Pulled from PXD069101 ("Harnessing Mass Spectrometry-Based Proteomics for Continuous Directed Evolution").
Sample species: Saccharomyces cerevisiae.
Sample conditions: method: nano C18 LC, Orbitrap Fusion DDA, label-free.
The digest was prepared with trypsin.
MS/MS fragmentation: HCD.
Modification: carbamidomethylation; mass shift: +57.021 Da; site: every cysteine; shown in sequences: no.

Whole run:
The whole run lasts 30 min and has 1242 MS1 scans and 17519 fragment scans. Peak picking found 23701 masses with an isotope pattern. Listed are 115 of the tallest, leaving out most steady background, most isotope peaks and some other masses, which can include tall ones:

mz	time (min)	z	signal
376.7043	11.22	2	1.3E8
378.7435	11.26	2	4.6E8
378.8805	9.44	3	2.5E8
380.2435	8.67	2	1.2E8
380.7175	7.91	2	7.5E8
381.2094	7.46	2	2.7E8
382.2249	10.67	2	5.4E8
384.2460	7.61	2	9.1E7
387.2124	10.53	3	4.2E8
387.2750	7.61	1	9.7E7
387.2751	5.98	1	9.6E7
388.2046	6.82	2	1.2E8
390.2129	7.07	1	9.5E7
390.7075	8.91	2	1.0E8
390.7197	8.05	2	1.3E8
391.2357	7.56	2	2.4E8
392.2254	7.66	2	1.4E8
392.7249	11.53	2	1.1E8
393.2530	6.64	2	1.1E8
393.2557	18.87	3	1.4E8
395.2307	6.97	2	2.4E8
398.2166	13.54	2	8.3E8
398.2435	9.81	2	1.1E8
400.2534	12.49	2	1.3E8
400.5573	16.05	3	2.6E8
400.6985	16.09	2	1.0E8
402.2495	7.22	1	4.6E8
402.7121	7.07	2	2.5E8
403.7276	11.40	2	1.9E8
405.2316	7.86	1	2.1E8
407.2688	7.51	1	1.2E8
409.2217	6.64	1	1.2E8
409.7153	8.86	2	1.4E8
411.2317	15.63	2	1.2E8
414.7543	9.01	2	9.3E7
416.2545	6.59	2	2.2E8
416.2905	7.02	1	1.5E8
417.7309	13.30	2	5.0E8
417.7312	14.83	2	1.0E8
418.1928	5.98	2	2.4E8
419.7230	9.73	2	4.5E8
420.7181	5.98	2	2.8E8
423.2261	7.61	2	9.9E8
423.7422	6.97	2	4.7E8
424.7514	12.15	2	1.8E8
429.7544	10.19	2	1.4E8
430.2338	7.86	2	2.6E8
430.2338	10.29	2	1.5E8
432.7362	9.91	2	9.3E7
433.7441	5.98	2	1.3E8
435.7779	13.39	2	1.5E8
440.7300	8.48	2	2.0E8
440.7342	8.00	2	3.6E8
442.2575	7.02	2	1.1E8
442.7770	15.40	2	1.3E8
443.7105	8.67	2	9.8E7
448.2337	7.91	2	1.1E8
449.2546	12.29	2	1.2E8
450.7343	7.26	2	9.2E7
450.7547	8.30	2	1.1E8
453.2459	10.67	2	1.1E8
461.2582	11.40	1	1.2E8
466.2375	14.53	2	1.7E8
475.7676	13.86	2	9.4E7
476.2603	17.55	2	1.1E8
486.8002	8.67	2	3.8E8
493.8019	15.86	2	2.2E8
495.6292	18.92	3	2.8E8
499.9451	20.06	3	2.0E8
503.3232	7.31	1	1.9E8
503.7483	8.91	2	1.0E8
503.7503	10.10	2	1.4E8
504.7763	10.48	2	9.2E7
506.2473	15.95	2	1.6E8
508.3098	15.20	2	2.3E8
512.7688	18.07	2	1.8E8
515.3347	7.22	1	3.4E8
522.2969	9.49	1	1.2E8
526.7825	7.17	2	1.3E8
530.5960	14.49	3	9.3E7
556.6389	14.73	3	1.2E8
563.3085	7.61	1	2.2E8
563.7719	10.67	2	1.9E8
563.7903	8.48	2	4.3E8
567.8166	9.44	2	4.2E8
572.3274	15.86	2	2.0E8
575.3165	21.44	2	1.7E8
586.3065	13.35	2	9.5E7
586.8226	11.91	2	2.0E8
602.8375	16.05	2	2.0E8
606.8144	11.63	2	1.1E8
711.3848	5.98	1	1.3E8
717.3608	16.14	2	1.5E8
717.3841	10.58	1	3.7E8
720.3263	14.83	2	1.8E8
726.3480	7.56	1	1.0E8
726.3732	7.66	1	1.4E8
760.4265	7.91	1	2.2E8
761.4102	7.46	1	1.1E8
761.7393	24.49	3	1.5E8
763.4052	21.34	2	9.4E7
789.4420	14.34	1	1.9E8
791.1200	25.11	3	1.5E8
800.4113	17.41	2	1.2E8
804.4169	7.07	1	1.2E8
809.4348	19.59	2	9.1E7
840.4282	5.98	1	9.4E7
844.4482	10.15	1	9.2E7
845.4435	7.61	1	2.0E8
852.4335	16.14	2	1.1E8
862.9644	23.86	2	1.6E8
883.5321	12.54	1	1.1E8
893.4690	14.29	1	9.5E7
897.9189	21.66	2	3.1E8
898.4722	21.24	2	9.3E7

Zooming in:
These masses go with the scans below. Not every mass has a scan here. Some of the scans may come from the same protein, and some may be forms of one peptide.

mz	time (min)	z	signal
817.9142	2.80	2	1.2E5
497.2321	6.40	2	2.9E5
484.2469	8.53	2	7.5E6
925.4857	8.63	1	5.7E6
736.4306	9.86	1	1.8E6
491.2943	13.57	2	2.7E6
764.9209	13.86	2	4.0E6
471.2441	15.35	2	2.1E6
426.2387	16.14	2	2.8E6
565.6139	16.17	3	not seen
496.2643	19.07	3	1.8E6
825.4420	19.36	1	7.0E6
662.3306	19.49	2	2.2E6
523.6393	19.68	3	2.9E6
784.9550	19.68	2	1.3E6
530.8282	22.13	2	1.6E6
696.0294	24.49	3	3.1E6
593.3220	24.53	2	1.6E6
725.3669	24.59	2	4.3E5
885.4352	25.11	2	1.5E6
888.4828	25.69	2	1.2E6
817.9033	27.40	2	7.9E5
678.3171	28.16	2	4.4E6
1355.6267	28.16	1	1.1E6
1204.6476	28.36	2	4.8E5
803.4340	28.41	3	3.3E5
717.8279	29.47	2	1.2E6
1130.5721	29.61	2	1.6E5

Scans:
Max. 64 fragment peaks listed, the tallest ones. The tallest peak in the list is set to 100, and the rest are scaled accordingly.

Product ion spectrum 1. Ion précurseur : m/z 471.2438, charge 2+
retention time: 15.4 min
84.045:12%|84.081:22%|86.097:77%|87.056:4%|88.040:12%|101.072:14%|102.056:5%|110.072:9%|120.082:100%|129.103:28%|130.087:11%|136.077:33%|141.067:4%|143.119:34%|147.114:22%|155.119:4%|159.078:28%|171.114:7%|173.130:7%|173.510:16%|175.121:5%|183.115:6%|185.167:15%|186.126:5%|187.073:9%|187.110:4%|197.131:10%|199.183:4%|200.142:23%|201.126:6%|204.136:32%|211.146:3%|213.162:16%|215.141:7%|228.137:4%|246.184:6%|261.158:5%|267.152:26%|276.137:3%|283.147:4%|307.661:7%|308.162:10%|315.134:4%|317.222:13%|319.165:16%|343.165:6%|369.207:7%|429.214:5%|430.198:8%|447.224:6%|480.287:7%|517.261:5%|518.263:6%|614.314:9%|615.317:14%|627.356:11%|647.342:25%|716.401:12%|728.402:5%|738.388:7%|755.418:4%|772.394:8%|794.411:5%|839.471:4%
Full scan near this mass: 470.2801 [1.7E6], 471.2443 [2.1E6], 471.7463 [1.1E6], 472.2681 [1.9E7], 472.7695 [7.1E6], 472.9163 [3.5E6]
Top candidate: FFSIQN(deam)GK, firm, 99%
Source protein: IML2-like protein YKR018C (YKR018C, P36114) (or a close relative)
Interpreted peaks:
84.05  Q-NH3 immonium
84.08  K-NH3 immonium
86.10  L/I immonium
101.07  Q immonium
120.08  F immonium
129.10  y1-H2O
130.09  y1-NH3
147.11  y1
186.13  y2-H2O
187.11  y2-NH3
204.14  y2
267.15  a2
319.17  y3
429.21  y4-H2O
430.20  y4-NH3
447.22  y4
647.34  y6
794.41  y7

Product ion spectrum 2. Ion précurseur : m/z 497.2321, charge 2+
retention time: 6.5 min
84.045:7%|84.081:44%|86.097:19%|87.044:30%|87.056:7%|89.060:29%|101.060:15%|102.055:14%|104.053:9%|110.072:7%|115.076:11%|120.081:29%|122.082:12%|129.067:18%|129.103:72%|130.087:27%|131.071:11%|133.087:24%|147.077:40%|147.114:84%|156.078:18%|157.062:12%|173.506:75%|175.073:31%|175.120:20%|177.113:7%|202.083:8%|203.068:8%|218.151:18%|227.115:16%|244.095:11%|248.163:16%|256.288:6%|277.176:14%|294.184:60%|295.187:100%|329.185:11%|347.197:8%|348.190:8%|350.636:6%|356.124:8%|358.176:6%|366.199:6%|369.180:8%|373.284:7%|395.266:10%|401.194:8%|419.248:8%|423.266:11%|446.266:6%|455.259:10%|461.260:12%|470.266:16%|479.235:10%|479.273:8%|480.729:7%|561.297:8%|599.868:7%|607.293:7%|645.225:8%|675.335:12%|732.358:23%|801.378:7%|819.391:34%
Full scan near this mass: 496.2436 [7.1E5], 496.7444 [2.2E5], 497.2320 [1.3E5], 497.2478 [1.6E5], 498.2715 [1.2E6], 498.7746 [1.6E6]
Top candidate: SSSGNDVEAK, firm, 99%
Source protein: Ubiquitin carboxyl-terminal hydrolase 3 (UBP3, Q01477)
Interpreted peaks:
84.05  E-H2O immonium
84.08  K-NH3 immonium
87.06  N immonium
102.06  E immonium
129.10  y1-H2O
130.09  y1-NH3
147.08  a2
147.11  y1
157.06  b2-H2O
175.07  b2
218.15  y2
244.10  b3-H2O
329.19  y3-H2O
347.20  y3
401.19  y8-H2O 2+
446.27  y4
561.30  y5
675.34  y6
732.36  y7
801.38  y8-H2O
819.39  y8

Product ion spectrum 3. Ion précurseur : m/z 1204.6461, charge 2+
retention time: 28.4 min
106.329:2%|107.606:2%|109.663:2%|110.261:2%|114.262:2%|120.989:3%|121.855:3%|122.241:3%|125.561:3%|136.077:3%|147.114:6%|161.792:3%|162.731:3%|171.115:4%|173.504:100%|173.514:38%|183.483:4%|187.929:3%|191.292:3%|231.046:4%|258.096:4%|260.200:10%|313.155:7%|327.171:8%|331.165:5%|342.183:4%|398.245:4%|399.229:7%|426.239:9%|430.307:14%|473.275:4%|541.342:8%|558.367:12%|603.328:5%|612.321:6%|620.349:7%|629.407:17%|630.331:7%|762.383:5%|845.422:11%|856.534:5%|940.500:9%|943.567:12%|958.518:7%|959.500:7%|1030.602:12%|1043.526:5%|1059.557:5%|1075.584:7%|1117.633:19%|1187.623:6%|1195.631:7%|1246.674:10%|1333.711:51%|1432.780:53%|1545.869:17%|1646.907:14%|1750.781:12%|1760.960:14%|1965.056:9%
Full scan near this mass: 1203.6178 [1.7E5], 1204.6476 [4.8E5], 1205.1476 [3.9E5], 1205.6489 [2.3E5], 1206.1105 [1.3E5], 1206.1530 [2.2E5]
Top candidate: IGSSVGFNTIVSESSSNLAQGILK, firm, 99%
Source protein: Glucan endo-1,3-beta-D-glucosidase 1 (DSE4, P53753)
Interpreted peaks:
147.11  y1
171.12  b2
260.20  y2
327.17  b4-H2O
331.17  int. GSSV
426.24  b5-H2O
430.31  y4
541.34  y5-NH3
558.37  y5
629.41  y6
630.33  b7-H2O
762.38  b8
845.42  b9-H2O
856.53  y8
943.57  y9
958.52  b10-H2O
959.50  b10-NH3
1030.60  y10
1075.58  b11
1117.63  y11
1246.67  y12
1333.71  y13
1432.78  y14
1545.87  y15
1646.91  y16
1760.96  y17
1965.06  y19

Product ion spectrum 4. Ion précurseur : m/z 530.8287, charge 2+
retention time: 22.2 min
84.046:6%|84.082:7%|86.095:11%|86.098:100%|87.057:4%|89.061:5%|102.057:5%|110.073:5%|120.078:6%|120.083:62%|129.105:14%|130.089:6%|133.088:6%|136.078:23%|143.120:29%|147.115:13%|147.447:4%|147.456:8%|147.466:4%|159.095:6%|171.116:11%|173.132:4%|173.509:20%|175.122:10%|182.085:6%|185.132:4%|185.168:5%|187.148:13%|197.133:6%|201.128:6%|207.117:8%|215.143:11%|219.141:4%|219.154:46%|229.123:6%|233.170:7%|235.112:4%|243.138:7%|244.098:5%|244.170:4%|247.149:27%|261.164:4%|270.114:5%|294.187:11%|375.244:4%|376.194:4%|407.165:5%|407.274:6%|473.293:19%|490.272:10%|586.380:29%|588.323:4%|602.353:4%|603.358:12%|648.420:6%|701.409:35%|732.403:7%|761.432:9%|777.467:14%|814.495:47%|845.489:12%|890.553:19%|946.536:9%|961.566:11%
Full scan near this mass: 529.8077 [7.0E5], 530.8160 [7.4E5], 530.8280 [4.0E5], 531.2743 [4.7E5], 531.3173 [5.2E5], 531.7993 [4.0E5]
Top candidate: AVIEQIFLK, tentative, 60%
Interpreted peaks:
84.05  E-H2O immonium
84.08  K-NH3 immonium
86.10  L/I immonium
120.08  F immonium
130.09  y1-NH3
143.12  a2
147.12  y1
171.12  b2
648.42  y5

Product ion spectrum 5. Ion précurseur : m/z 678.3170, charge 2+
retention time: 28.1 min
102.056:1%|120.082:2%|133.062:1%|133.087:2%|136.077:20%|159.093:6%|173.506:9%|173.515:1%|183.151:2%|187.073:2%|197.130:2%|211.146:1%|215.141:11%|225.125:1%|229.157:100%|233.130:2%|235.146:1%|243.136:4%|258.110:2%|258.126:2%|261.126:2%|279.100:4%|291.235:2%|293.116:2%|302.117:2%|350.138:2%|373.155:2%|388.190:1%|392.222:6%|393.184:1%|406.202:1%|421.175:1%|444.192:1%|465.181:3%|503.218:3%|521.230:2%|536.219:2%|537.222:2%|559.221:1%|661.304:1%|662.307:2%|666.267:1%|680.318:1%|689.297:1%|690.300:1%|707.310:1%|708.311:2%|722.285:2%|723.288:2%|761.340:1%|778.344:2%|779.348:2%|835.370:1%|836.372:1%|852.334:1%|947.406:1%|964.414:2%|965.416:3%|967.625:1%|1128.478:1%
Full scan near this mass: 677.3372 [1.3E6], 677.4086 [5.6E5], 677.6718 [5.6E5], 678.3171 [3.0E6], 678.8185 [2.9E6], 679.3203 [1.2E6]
Top candidate: EIYDWAGEYPL, firm, 99%
Source protein: Serine hydroxymethyltransferase, cytosolic (SHM2, P37291)
Interpreted peaks:
102.06  a1
136.08  Y immonium
159.09  W immonium
187.07  int. GE
211.15  y2-H2O
215.14  a2
225.13  b2-H2O
229.16  y2
233.13  int. YP-CO
243.14  b2
258.11  int. AGE
258.13  int. WA
261.13  int. YP
279.10  int. YD
293.12  int. EY
302.12  int. DW
350.14  int. GEY
373.16  int. DWA
388.19  b3-H2O
392.22  y3
406.20  b3
421.18  int. AGEY
444.19  int. WAGE
465.18  int. YDW
503.22  b4-H2O
521.23  b4
536.22  int. YDWA
689.30  b5-H2O
707.31  b5
778.34  b6
835.37  b7
964.41  b8

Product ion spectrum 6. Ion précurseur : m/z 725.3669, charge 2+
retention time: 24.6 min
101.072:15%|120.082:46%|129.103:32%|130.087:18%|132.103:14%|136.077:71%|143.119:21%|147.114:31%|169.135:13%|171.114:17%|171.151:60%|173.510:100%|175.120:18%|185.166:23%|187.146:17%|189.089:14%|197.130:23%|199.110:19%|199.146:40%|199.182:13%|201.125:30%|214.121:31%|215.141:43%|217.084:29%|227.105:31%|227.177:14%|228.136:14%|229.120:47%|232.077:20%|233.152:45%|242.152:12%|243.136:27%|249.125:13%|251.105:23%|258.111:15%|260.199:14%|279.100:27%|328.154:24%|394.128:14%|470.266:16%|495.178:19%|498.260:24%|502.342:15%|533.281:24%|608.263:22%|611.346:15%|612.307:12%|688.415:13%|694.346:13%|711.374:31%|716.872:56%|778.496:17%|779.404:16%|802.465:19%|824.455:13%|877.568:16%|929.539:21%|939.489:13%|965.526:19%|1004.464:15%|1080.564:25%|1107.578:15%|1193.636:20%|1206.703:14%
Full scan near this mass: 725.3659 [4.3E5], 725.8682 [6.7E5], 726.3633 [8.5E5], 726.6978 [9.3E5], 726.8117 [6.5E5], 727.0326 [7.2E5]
Top candidate: VNPETGIIDYDTL, firm, 99%
Source protein: Serine hydroxymethyltransferase, cytosolic (SHM2, P37291)
Interpreted peaks:
132.10  y1
136.08  Y immonium
214.12  b2
215.14  y2-H2O
233.15  y2
608.26  y5-H2O
694.35  b7-NH3
711.37  b7
824.46  b8
939.49  b9

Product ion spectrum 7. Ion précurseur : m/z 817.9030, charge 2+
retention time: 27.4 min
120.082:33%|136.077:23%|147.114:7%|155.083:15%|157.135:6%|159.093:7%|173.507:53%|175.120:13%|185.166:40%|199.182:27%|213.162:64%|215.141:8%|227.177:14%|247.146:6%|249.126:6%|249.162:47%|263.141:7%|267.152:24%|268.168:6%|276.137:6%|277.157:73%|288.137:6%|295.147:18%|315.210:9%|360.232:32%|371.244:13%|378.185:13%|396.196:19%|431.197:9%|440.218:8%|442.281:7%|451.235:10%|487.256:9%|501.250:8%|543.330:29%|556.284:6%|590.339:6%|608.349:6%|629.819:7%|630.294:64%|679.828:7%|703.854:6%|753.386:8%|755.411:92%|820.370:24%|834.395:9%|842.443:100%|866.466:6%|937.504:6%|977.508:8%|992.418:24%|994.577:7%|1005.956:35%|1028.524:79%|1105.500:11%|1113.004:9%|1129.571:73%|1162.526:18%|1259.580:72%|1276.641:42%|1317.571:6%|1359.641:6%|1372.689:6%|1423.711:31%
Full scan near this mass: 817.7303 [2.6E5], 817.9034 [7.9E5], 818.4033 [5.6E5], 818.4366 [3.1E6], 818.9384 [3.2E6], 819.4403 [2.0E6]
Top candidate: YLVPGLGDFGDRYY, firm, 99%
Source protein: Uracil phosphoribosyltransferase (FUR1, P18562)
Interpreted peaks:
120.08  F immonium
136.08  Y immonium
249.16  a2
268.17  int. PGL
277.16  b2
440.22  int. PGLGD
501.25  y3
630.29  y11 2+
679.83  y12 2+
820.37  y6
992.42  y8
1105.50  y9
1162.53  y10
1259.58  y11

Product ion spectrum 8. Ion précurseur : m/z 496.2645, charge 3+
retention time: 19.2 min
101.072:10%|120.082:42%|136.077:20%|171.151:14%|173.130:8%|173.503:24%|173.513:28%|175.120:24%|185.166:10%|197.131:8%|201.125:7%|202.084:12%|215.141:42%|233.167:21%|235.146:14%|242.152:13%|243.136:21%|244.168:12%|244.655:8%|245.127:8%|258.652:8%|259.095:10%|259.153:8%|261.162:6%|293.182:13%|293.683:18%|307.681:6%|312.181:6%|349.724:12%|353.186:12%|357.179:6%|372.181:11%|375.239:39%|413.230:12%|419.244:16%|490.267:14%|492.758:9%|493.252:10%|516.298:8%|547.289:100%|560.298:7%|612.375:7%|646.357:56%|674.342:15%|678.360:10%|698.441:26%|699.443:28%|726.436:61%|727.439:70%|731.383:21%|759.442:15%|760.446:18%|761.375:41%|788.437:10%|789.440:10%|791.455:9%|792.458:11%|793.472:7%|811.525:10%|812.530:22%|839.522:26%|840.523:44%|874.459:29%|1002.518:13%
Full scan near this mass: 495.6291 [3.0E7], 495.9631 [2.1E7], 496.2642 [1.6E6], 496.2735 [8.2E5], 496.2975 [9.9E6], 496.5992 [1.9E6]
Top candidate: LEELQISNFTHR, firm, 99%
Source protein: N-terminal acetyltransferase A complex catalytic subunit ARD1 (ARD1, P07347)
Interpreted peaks:
101.07  Q immonium
120.08  F immonium
175.12  y1
215.14  a2
243.14  b2
312.18  y2
372.18  b3
413.23  y3
492.76  y8-H2O 2+
493.25  y8-NH3 2+
560.30  y4
674.34  y5
761.38  y6
874.46  y7
1002.52  y8

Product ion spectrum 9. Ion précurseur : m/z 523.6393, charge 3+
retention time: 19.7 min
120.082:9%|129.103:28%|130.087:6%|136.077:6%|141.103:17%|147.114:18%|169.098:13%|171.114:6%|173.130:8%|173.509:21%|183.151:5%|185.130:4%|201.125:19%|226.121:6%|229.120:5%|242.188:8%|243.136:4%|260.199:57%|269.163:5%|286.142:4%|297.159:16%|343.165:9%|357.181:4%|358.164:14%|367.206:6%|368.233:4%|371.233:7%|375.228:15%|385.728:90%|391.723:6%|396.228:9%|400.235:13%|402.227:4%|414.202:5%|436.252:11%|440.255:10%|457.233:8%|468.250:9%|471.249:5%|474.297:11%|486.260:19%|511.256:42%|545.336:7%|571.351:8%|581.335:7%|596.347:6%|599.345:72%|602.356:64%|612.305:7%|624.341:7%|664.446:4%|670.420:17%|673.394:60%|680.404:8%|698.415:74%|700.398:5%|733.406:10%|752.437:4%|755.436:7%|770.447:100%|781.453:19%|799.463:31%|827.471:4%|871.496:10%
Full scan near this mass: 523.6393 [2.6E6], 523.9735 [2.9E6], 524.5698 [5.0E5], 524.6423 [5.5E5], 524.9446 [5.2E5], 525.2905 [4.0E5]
Top candidate: KLEDLVTPAGAVDLK, firm, 99%
Source protein: Sulfite reductase [NADPH] flavoprotein component (MET10, P39692)
Interpreted peaks:
129.10  y1-H2O
130.09  y1-NH3
141.10  int. PA-CO
147.11  y1
169.10  int. PA
171.11  int. AV
173.13  int. VT-CO
201.13  int. VT
226.12  int. PAG
229.12  int. DL
242.19  b2
243.14  int. LE
260.20  y2
286.14  int. AVD
297.16  int. PAGA
343.17  int. GAVD
358.16  int. LED
371.23  b3
375.23  y3
385.73  y8 2+
391.72  b7-NH3 2+
396.23  int. PAGAV
400.24  b7 2+
436.25  y9 2+
457.23  int. EDLV
468.25  b4-H2O
471.25  int. LEDL
474.30  y4
486.26  b4
511.26  int. PAGAVD
545.34  y5
571.35  a5
581.34  b5-H2O
599.35  b5
602.36  y6
670.42  a6
673.39  y7
680.40  b6-H2O
698.42  b6
752.44  y8-H2O
770.45  y8
781.45  b7-H2O
799.46  b7
871.50  y9

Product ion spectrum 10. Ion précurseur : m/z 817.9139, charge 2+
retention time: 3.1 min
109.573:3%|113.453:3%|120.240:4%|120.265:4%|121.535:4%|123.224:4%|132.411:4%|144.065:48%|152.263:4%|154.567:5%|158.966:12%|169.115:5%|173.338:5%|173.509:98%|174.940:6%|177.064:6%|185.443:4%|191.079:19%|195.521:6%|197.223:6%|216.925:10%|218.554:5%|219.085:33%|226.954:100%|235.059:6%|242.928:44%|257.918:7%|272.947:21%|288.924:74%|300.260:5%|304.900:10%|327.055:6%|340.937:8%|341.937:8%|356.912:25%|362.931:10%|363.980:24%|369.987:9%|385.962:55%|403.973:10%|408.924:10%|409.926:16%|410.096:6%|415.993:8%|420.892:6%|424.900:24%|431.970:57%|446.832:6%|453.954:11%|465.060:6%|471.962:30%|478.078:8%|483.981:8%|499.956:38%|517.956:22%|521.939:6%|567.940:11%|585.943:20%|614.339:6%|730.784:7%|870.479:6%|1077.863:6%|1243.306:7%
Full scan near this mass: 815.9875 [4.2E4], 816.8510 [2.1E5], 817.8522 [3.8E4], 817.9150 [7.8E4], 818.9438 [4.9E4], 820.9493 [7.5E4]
Top candidate: unknown

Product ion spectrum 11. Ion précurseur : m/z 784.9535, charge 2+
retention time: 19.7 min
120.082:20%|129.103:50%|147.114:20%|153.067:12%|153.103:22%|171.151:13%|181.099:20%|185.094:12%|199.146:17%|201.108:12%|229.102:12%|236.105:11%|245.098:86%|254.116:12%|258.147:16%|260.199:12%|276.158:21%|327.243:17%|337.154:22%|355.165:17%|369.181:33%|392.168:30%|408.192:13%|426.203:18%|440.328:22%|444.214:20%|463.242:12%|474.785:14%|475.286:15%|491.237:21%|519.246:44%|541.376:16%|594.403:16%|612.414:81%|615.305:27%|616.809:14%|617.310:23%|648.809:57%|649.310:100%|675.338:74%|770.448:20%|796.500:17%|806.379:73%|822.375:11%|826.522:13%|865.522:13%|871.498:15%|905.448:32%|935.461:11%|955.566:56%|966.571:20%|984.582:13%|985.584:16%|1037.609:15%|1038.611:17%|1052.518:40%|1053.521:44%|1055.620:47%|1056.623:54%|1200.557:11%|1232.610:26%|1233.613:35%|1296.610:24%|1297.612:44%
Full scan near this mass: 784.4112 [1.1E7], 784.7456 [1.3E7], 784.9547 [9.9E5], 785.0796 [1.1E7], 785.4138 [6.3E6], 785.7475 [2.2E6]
Same neutral mass as scan 9, in a different charge state and at about the same time. The peaks in common include that scan's y1, y2, y8 and y9.
Top candidate: KLEDLVTPAGAVDLK, good, 90%
Source protein: Sulfite reductase [NADPH] flavoprotein component (MET10, P39692)
Interpreted peaks:
129.10  y1-H2O
147.11  y1
260.20  y2
770.45  y8
871.50  y9

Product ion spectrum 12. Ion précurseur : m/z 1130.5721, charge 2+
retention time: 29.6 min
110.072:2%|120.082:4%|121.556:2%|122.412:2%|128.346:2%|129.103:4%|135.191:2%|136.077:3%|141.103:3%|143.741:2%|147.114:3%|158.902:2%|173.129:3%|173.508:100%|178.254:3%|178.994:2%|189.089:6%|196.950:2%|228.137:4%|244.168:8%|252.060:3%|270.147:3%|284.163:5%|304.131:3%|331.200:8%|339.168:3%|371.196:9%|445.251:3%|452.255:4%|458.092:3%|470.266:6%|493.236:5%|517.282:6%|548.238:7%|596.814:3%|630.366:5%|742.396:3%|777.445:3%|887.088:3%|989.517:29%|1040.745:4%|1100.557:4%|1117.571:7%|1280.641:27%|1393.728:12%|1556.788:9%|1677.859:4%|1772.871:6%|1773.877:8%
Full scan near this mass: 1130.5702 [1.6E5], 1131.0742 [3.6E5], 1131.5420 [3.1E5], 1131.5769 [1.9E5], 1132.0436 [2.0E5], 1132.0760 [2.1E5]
Top candidate: TSISVSEYIYQPDFIWSPK, firm, 99%
Source protein: Sulfite reductase [NADPH] flavoprotein component (MET10, P39692)
Interpreted peaks:
120.08  F immonium
129.10  y1-H2O
136.08  Y immonium
147.11  y1
189.09  b2
244.17  y2
284.16  b3-H2O
331.20  y3
371.20  b4-H2O
470.27  b5-H2O
493.24  int. SEYI
517.28  y4
630.37  y5
989.52  y8
1100.56  y9-NH3
1117.57  y9
1280.64  y10
1393.73  y11
1556.79  y12
1772.87  y14
1773.88  y14 isotope

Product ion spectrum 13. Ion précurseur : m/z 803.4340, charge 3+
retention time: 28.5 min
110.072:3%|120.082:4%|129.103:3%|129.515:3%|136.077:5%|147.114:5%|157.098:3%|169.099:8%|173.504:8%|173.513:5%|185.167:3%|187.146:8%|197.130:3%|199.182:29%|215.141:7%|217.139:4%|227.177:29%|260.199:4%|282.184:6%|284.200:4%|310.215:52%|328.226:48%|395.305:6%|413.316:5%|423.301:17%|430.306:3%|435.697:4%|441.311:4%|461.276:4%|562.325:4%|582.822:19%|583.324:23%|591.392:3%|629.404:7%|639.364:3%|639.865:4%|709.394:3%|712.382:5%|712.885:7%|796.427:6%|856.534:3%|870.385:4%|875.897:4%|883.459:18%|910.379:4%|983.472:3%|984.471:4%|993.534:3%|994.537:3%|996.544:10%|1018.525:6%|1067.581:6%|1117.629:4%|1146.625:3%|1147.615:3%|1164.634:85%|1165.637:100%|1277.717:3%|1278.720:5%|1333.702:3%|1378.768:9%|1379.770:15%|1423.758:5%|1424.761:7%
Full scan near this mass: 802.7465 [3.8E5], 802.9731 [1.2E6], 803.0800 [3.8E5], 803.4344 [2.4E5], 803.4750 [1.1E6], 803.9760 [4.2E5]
Same neutral mass as scan 3, at another charge and at about the same time. Recurring here: that scan's y1, y2, y4, y6, y8, y11 and y13.
Top candidate: IGSSVGFNTIVSESSSNLAQGILK, good, 90%
Source protein: Glucan endo-1,3-beta-D-glucosidase 1 (DSE4, P53753)
Interpreted peaks:
120.08  F immonium
129.10  y1-H2O
147.11  y1
187.15  y3 2+
260.20  y2
430.31  y4
629.40  y6
856.53  y8
1117.63  y11
1333.70  y13

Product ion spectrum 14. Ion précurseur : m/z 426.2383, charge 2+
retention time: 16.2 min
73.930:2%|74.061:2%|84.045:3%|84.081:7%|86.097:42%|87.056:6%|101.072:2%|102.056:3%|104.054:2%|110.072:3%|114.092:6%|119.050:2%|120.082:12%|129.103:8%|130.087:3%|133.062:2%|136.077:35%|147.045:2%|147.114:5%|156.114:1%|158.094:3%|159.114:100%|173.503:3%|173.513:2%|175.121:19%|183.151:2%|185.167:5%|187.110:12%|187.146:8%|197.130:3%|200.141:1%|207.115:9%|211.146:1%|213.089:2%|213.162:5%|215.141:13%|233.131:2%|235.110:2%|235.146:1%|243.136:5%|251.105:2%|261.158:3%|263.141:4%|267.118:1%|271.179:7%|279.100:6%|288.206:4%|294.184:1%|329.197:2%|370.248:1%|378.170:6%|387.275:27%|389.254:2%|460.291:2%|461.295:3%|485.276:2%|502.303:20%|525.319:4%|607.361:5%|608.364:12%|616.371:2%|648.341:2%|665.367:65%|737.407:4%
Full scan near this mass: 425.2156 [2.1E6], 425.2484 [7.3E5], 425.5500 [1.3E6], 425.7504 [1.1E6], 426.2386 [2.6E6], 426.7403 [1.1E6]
Top candidate: SVYDVLR, firm, 99%
Source protein: Eukaryotic translation initiation factor 4B (TIF3, P34167)
Interpreted peaks:
86.10  L/I immonium
136.08  Y immonium
158.09  y1-NH3
159.11  a2
175.12  y1
185.17  int. VL-CO
187.11  b2
213.16  int. VL
235.15  int. VY-CO
251.11  int. YD-CO
263.14  int. VY
271.18  y2-NH3
279.10  int. YD
288.21  y2
370.25  y3-NH3
378.17  int. VYD
387.28  y3
485.28  y4-NH3
502.30  y4
648.34  y5-NH3
665.37  y5

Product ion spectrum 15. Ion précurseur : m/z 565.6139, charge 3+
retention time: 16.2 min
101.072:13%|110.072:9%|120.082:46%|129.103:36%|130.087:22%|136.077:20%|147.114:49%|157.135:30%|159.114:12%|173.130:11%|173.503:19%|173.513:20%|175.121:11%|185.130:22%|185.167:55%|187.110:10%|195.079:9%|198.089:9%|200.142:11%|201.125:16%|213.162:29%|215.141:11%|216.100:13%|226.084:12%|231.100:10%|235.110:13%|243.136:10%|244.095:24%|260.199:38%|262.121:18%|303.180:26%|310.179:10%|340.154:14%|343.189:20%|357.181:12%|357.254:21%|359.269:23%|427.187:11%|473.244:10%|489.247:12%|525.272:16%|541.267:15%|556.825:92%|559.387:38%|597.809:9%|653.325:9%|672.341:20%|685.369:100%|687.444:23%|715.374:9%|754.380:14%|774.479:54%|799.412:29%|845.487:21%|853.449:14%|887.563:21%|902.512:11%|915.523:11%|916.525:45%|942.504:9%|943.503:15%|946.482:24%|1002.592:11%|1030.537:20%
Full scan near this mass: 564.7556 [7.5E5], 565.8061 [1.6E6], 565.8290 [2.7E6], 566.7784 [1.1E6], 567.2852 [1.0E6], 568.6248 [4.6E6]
Top candidate: EEIELAKDTEDFQK, tentative, 45%
Source protein: Ribonucleoside-diphosphate reductase small chain 2 (RNR4, P49723), if the peptide is right
Interpreted peaks:
101.07  Q immonium
120.08  F immonium
129.10  y1-H2O
130.09  y1-NH3
147.11  y1
231.10  a2
541.27  y9 2+
597.81  y10 2+
653.33  y11-H2O 2+

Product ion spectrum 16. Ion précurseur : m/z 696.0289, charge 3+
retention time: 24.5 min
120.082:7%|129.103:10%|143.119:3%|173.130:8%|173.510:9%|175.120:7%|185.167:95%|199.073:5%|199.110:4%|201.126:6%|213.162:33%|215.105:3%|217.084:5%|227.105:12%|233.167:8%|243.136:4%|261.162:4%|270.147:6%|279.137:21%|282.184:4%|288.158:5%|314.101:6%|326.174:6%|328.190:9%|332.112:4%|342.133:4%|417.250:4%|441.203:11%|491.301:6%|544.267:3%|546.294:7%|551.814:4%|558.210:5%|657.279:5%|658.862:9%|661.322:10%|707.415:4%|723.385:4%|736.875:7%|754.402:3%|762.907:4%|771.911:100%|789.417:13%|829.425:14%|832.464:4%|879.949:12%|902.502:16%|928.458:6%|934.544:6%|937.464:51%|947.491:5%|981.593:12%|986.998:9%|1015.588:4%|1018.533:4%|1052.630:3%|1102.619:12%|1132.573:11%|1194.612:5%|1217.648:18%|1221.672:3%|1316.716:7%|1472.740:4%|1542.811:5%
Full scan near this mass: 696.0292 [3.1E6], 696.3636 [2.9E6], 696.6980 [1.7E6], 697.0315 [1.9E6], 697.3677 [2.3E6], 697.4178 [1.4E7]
Top candidate: LVDTDPEVDSIIKDEIER, firm, 99%
Source protein: Serine hydroxymethyltransferase, cytosolic (SHM2, P37291)
Interpreted peaks:
173.13  int. SI-CO
175.12  y1
185.17  a2
199.07  int. DT-H2O
199.11  int. PE-CO
201.13  int. SI
213.16  b2
215.11  int. VD
217.08  int. DT
227.11  int. PE
243.14  int. EI
314.10  int. DTD-H2O
326.17  int. PEV
328.19  b3
332.11  int. DTD
342.13  int. DPE
417.25  y3
441.20  int. DPEV
544.27  b5
546.29  y4
551.81  y9 2+
658.86  y11 2+
661.32  y5
723.39  y12 2+
762.91  y13-H2O 2+
771.91  y13 2+
789.42  y6
829.43  y14 2+
879.95  y15 2+
902.50  y7
928.46  y16-H2O 2+
937.46  y16 2+
987.00  y17 2+
1015.59  y8
1102.62  y9
1217.65  y10
1316.72  y11
1542.81  y13

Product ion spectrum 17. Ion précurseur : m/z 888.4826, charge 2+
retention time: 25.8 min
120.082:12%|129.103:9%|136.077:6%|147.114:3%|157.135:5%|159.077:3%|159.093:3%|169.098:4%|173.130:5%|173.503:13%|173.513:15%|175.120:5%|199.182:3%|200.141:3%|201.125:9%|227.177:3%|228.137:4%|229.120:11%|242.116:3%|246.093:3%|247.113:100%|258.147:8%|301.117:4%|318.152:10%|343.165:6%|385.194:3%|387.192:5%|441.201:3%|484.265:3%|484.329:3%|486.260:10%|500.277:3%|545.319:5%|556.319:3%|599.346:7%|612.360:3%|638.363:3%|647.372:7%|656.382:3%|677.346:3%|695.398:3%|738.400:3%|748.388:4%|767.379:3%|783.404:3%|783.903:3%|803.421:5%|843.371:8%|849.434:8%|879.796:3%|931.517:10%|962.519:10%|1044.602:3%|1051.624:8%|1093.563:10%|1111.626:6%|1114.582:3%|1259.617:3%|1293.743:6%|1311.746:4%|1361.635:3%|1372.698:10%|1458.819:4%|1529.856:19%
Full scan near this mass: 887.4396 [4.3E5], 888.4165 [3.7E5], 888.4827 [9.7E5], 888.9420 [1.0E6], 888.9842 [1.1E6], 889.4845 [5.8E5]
Top candidate: not identified

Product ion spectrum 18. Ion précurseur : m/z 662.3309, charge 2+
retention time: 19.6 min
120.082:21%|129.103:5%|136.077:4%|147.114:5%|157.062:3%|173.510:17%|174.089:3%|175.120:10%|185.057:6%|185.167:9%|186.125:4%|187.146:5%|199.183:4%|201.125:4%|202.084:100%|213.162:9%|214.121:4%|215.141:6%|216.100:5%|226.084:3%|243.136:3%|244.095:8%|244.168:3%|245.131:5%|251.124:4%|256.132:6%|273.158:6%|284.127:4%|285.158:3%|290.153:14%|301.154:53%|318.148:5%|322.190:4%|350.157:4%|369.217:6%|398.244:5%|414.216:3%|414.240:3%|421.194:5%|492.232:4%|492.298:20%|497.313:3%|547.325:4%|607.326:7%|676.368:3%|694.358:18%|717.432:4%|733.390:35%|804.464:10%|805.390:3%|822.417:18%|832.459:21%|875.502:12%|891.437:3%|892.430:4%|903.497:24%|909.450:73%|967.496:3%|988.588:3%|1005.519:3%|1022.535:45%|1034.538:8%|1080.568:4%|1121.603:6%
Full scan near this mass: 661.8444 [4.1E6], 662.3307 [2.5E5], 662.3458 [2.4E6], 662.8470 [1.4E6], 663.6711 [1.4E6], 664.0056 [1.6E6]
Top candidate: NELDSLYGGDLK, tentative, 60%
Source protein: Phosphatidylinositol transfer protein PDR16 (PDR16, P53860), if the peptide is right
Interpreted peaks:
129.10  y1-H2O
136.08  Y immonium
147.11  y1
216.10  a2
226.08  b2-H2O
244.10  b2
414.24  y4-H2O
1080.57  y10

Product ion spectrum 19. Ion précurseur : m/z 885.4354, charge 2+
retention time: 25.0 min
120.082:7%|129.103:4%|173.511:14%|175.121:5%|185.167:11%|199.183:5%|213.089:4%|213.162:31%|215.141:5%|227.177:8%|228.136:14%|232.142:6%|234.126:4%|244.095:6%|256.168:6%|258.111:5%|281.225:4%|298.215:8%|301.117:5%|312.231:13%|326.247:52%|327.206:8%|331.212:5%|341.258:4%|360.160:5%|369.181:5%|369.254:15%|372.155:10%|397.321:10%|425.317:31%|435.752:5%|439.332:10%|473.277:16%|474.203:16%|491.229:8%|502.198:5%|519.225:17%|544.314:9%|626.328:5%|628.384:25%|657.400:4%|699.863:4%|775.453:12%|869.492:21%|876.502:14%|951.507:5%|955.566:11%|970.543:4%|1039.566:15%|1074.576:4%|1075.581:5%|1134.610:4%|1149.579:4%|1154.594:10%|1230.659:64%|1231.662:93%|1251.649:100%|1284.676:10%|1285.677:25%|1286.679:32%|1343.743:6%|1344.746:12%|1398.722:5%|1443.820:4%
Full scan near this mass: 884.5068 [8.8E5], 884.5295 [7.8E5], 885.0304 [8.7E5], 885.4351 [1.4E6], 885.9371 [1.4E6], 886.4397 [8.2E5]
Top candidate: AGENFPDYTFPSIVGR, firm, 99%
Source protein: Actin-related protein 2 (ARP2, P32381)
Interpreted peaks:
120.08  F immonium
175.12  y1
232.14  y2
258.11  b3
301.12  int. GEN
331.21  y3
360.16  int. FPD
372.16  b4
474.20  int. NFPD
491.23  a5
502.20  b5-NH3
519.23  b5
626.33  y11 2+
628.38  y6
699.86  y12 2+
775.45  y7
876.50  y8
1039.57  y9
1154.59  y10
1251.65  y11
1398.72  y12

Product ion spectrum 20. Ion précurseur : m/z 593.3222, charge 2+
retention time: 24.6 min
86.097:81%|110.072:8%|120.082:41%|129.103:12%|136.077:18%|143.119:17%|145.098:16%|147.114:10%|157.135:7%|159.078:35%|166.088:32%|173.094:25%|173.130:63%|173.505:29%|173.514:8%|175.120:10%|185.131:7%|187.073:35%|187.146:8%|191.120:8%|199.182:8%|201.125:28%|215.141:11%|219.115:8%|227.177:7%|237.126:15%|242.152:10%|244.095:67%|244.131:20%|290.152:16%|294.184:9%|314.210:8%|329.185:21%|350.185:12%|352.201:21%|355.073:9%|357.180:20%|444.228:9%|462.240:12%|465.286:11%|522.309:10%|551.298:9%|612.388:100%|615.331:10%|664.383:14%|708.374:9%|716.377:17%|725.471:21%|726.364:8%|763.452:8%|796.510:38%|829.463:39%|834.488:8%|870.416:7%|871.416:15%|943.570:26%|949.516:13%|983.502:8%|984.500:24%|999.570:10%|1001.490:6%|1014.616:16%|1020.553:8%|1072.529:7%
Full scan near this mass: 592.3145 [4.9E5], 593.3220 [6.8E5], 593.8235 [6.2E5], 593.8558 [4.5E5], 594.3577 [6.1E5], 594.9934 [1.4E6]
Top candidate: DAGIITHIGAAF, firm, 99%
Source protein: Sulfite reductase [NADPH] flavoprotein component (MET10, P39692)
Interpreted peaks:
86.10  L/I immonium
110.07  H immonium
120.08  F immonium
159.08  a2
166.09  y1
187.07  b2
219.12  y2-H2O
237.13  y2
242.15  int. AGI
244.10  b3
290.15  y3-H2O
329.19  a4
352.20  int. ITH
357.18  b4
465.29  int. IITH
615.33  y6
708.37  b7
716.38  y7
829.46  y8
949.52  b10
999.57  y10
1020.55  b11

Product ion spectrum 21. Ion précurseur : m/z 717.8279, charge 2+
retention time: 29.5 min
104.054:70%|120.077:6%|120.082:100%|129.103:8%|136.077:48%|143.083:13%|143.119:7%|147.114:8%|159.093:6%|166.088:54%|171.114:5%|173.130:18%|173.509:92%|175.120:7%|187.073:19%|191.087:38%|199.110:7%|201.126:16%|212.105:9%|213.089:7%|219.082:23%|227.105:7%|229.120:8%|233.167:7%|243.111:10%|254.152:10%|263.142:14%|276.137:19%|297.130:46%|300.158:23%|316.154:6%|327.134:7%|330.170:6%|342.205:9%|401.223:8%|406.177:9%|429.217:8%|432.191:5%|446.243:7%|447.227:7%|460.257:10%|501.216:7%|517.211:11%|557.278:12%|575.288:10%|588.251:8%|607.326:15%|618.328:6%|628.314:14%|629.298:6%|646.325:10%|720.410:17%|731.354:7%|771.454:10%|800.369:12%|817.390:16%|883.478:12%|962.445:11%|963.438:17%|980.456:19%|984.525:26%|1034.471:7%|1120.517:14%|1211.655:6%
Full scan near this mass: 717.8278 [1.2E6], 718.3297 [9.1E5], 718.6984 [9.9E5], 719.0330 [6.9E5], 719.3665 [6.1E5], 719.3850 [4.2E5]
Top candidate: EGIFQAGNYASMF, firm, 99%
Source protein: Ribonucleoside-diphosphate reductase small chain 2 (RNR4, P49723)
Interpreted peaks:
104.05  M immonium
120.08  F immonium
136.08  Y immonium
143.12  int. GI-CO
166.09  y1
171.11  int. GI
187.07  b2
191.09  int. SM-CO
219.08  int. SM
243.11  int. AGN
276.14  int. FQ
297.13  y2
300.16  b3
406.18  int. AGNY
429.22  b4-H2O
446.24  int. GIFQ
447.23  b4
460.26  int. IFQA
557.28  b5-H2O
575.29  b5
618.33  a6
628.31  b6-H2O
629.30  b6-NH3
646.33  b6
800.37  b8-NH3
817.39  b8
962.45  b9-H2O
963.44  b9-NH3
980.46  b9
1034.47  b10-NH3
1120.52  b11-H2O

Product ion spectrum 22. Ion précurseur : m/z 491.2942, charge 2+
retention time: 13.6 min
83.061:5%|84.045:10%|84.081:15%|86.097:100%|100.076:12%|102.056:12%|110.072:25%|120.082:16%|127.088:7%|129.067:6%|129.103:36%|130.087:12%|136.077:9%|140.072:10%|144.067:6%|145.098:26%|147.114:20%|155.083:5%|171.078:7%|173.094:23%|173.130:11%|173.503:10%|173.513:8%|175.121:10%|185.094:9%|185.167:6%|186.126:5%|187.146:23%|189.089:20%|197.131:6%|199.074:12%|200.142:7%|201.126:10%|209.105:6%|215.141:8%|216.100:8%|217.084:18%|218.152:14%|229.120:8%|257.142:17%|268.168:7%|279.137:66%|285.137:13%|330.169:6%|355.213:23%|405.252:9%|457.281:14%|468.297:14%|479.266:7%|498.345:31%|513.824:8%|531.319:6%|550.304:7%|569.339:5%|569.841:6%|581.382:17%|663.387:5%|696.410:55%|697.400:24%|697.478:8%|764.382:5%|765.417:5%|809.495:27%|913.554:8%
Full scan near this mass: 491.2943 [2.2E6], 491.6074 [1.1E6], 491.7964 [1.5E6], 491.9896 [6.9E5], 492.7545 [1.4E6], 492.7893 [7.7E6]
Top candidate: ATIDILHAK, firm, 99%
Source protein: Protein ERP1 (ERP1, Q05359)
Interpreted peaks:
84.08  K-NH3 immonium
86.10  L/I immonium
110.07  H immonium
129.10  y1-H2O
130.09  y1-NH3
145.10  a2
147.11  y1
155.08  b2-H2O
173.09  b2
187.15  int. TI-CO
197.13  int. TI-H2O
200.14  y2-H2O
201.13  y2-NH3
209.11  int. HA
215.14  int. TI
218.15  y2
229.12  int. ID
268.17  b3-H2O
330.17  int. TID
355.21  y3
405.25  y7 2+
468.30  y4
479.27  int. DILH
581.38  y5
696.41  y6
809.50  y7

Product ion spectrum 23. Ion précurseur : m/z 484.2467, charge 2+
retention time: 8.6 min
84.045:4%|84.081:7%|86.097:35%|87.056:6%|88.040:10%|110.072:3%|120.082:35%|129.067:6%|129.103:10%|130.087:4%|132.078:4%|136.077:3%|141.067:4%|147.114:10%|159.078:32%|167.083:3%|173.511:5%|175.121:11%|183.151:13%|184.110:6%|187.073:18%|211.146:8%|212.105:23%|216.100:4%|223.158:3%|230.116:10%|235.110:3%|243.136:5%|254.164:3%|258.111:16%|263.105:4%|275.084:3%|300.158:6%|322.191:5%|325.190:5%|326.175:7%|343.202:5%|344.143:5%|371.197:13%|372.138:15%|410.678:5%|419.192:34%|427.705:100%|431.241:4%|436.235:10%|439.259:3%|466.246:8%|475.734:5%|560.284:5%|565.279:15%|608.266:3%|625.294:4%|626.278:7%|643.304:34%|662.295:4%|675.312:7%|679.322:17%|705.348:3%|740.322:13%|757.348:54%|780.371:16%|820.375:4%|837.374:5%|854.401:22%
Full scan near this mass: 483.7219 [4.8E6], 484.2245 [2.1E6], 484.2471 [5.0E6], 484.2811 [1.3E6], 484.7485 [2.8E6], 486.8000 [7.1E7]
Top candidate: LPNCPRPN, good, 95%
Source protein: Large ribosomal subunit protein uL1A (RPL1A, P0CX43)
Interpreted peaks:
86.10  L/I immonium
87.06  N immonium
183.15  a2
211.15  b2
212.11  y2-H2O
230.12  y2
254.16  int. PR
275.08  int. NC
325.19  b3
372.14  int. PNC
419.19  y7-NH3 2+
427.71  y7 2+
466.25  y4-NH3
475.73  parent-NH3 2+
625.29  int. PNCPR
626.28  y5-NH3
643.30  y5
740.32  y6-NH3
757.35  y6
837.37  y7-NH3
854.40  y7

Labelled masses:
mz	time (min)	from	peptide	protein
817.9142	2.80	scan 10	no label	-
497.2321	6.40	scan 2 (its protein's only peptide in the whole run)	SSSGNDVEAK	UBP3 (rests on one peptide)
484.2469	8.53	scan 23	LPNCPRPN	RPL1A
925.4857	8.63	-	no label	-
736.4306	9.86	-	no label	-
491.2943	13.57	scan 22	ATIDILHAK	ERP1
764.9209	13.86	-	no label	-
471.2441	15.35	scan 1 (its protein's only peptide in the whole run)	FFSIQN(deam)GK	YKR018C (or a close relative) (rests on one peptide)
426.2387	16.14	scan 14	SVYDVLR	TIF3
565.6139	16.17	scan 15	EEIELAKDTEDFQK (only a guess)	RNR4, if the peptide is right
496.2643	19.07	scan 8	LEELQISNFTHR	ARD1
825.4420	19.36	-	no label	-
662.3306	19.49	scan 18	NELDSLYGGDLK (uncertain)	PDR16, if the peptide is right
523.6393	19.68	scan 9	KLEDLVTPAGAVDLK	MET10
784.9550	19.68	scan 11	KLEDLVTPAGAVDLK	MET10
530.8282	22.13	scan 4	AVIEQIFLK (uncertain)	-
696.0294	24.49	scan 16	LVDTDPEVDSIIKDEIER	SHM2
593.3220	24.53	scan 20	DAGIITHIGAAF	MET10
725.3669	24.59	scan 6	VNPETGIIDYDTL	SHM2
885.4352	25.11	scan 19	AGENFPDYTFPSIVGR	ARP2
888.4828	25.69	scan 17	no label	-
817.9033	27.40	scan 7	YLVPGLGDFGDRYY	FUR1
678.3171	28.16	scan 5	EIYDWAGEYPL	SHM2
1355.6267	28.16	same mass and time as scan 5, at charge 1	EIYDWAGEYPL	SHM2
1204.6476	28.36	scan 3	IGSSVGFNTIVSESSSNLAQGILK	DSE4
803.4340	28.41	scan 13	IGSSVGFNTIVSESSSNLAQGILK	DSE4
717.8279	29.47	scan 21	EGIFQAGNYASMF	RNR4
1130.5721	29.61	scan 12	TSISVSEYIYQPDFIWSPK	MET10

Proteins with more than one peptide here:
- Scans 5, 6 and 16: 3 peptides of Serine hydroxymethyltransferase, cytosolic (SHM2, P37291). These scans cover residues 17-34, 165-177 and 457-467 of its 469 residues.
- Scans 9, 11, 12 and 20: 3 peptides of Sulfite reductase [NADPH] flavoprotein component (MET10, P39692). These scans cover residues 331-349, 766-780 and 941-952 of its 1035 residues.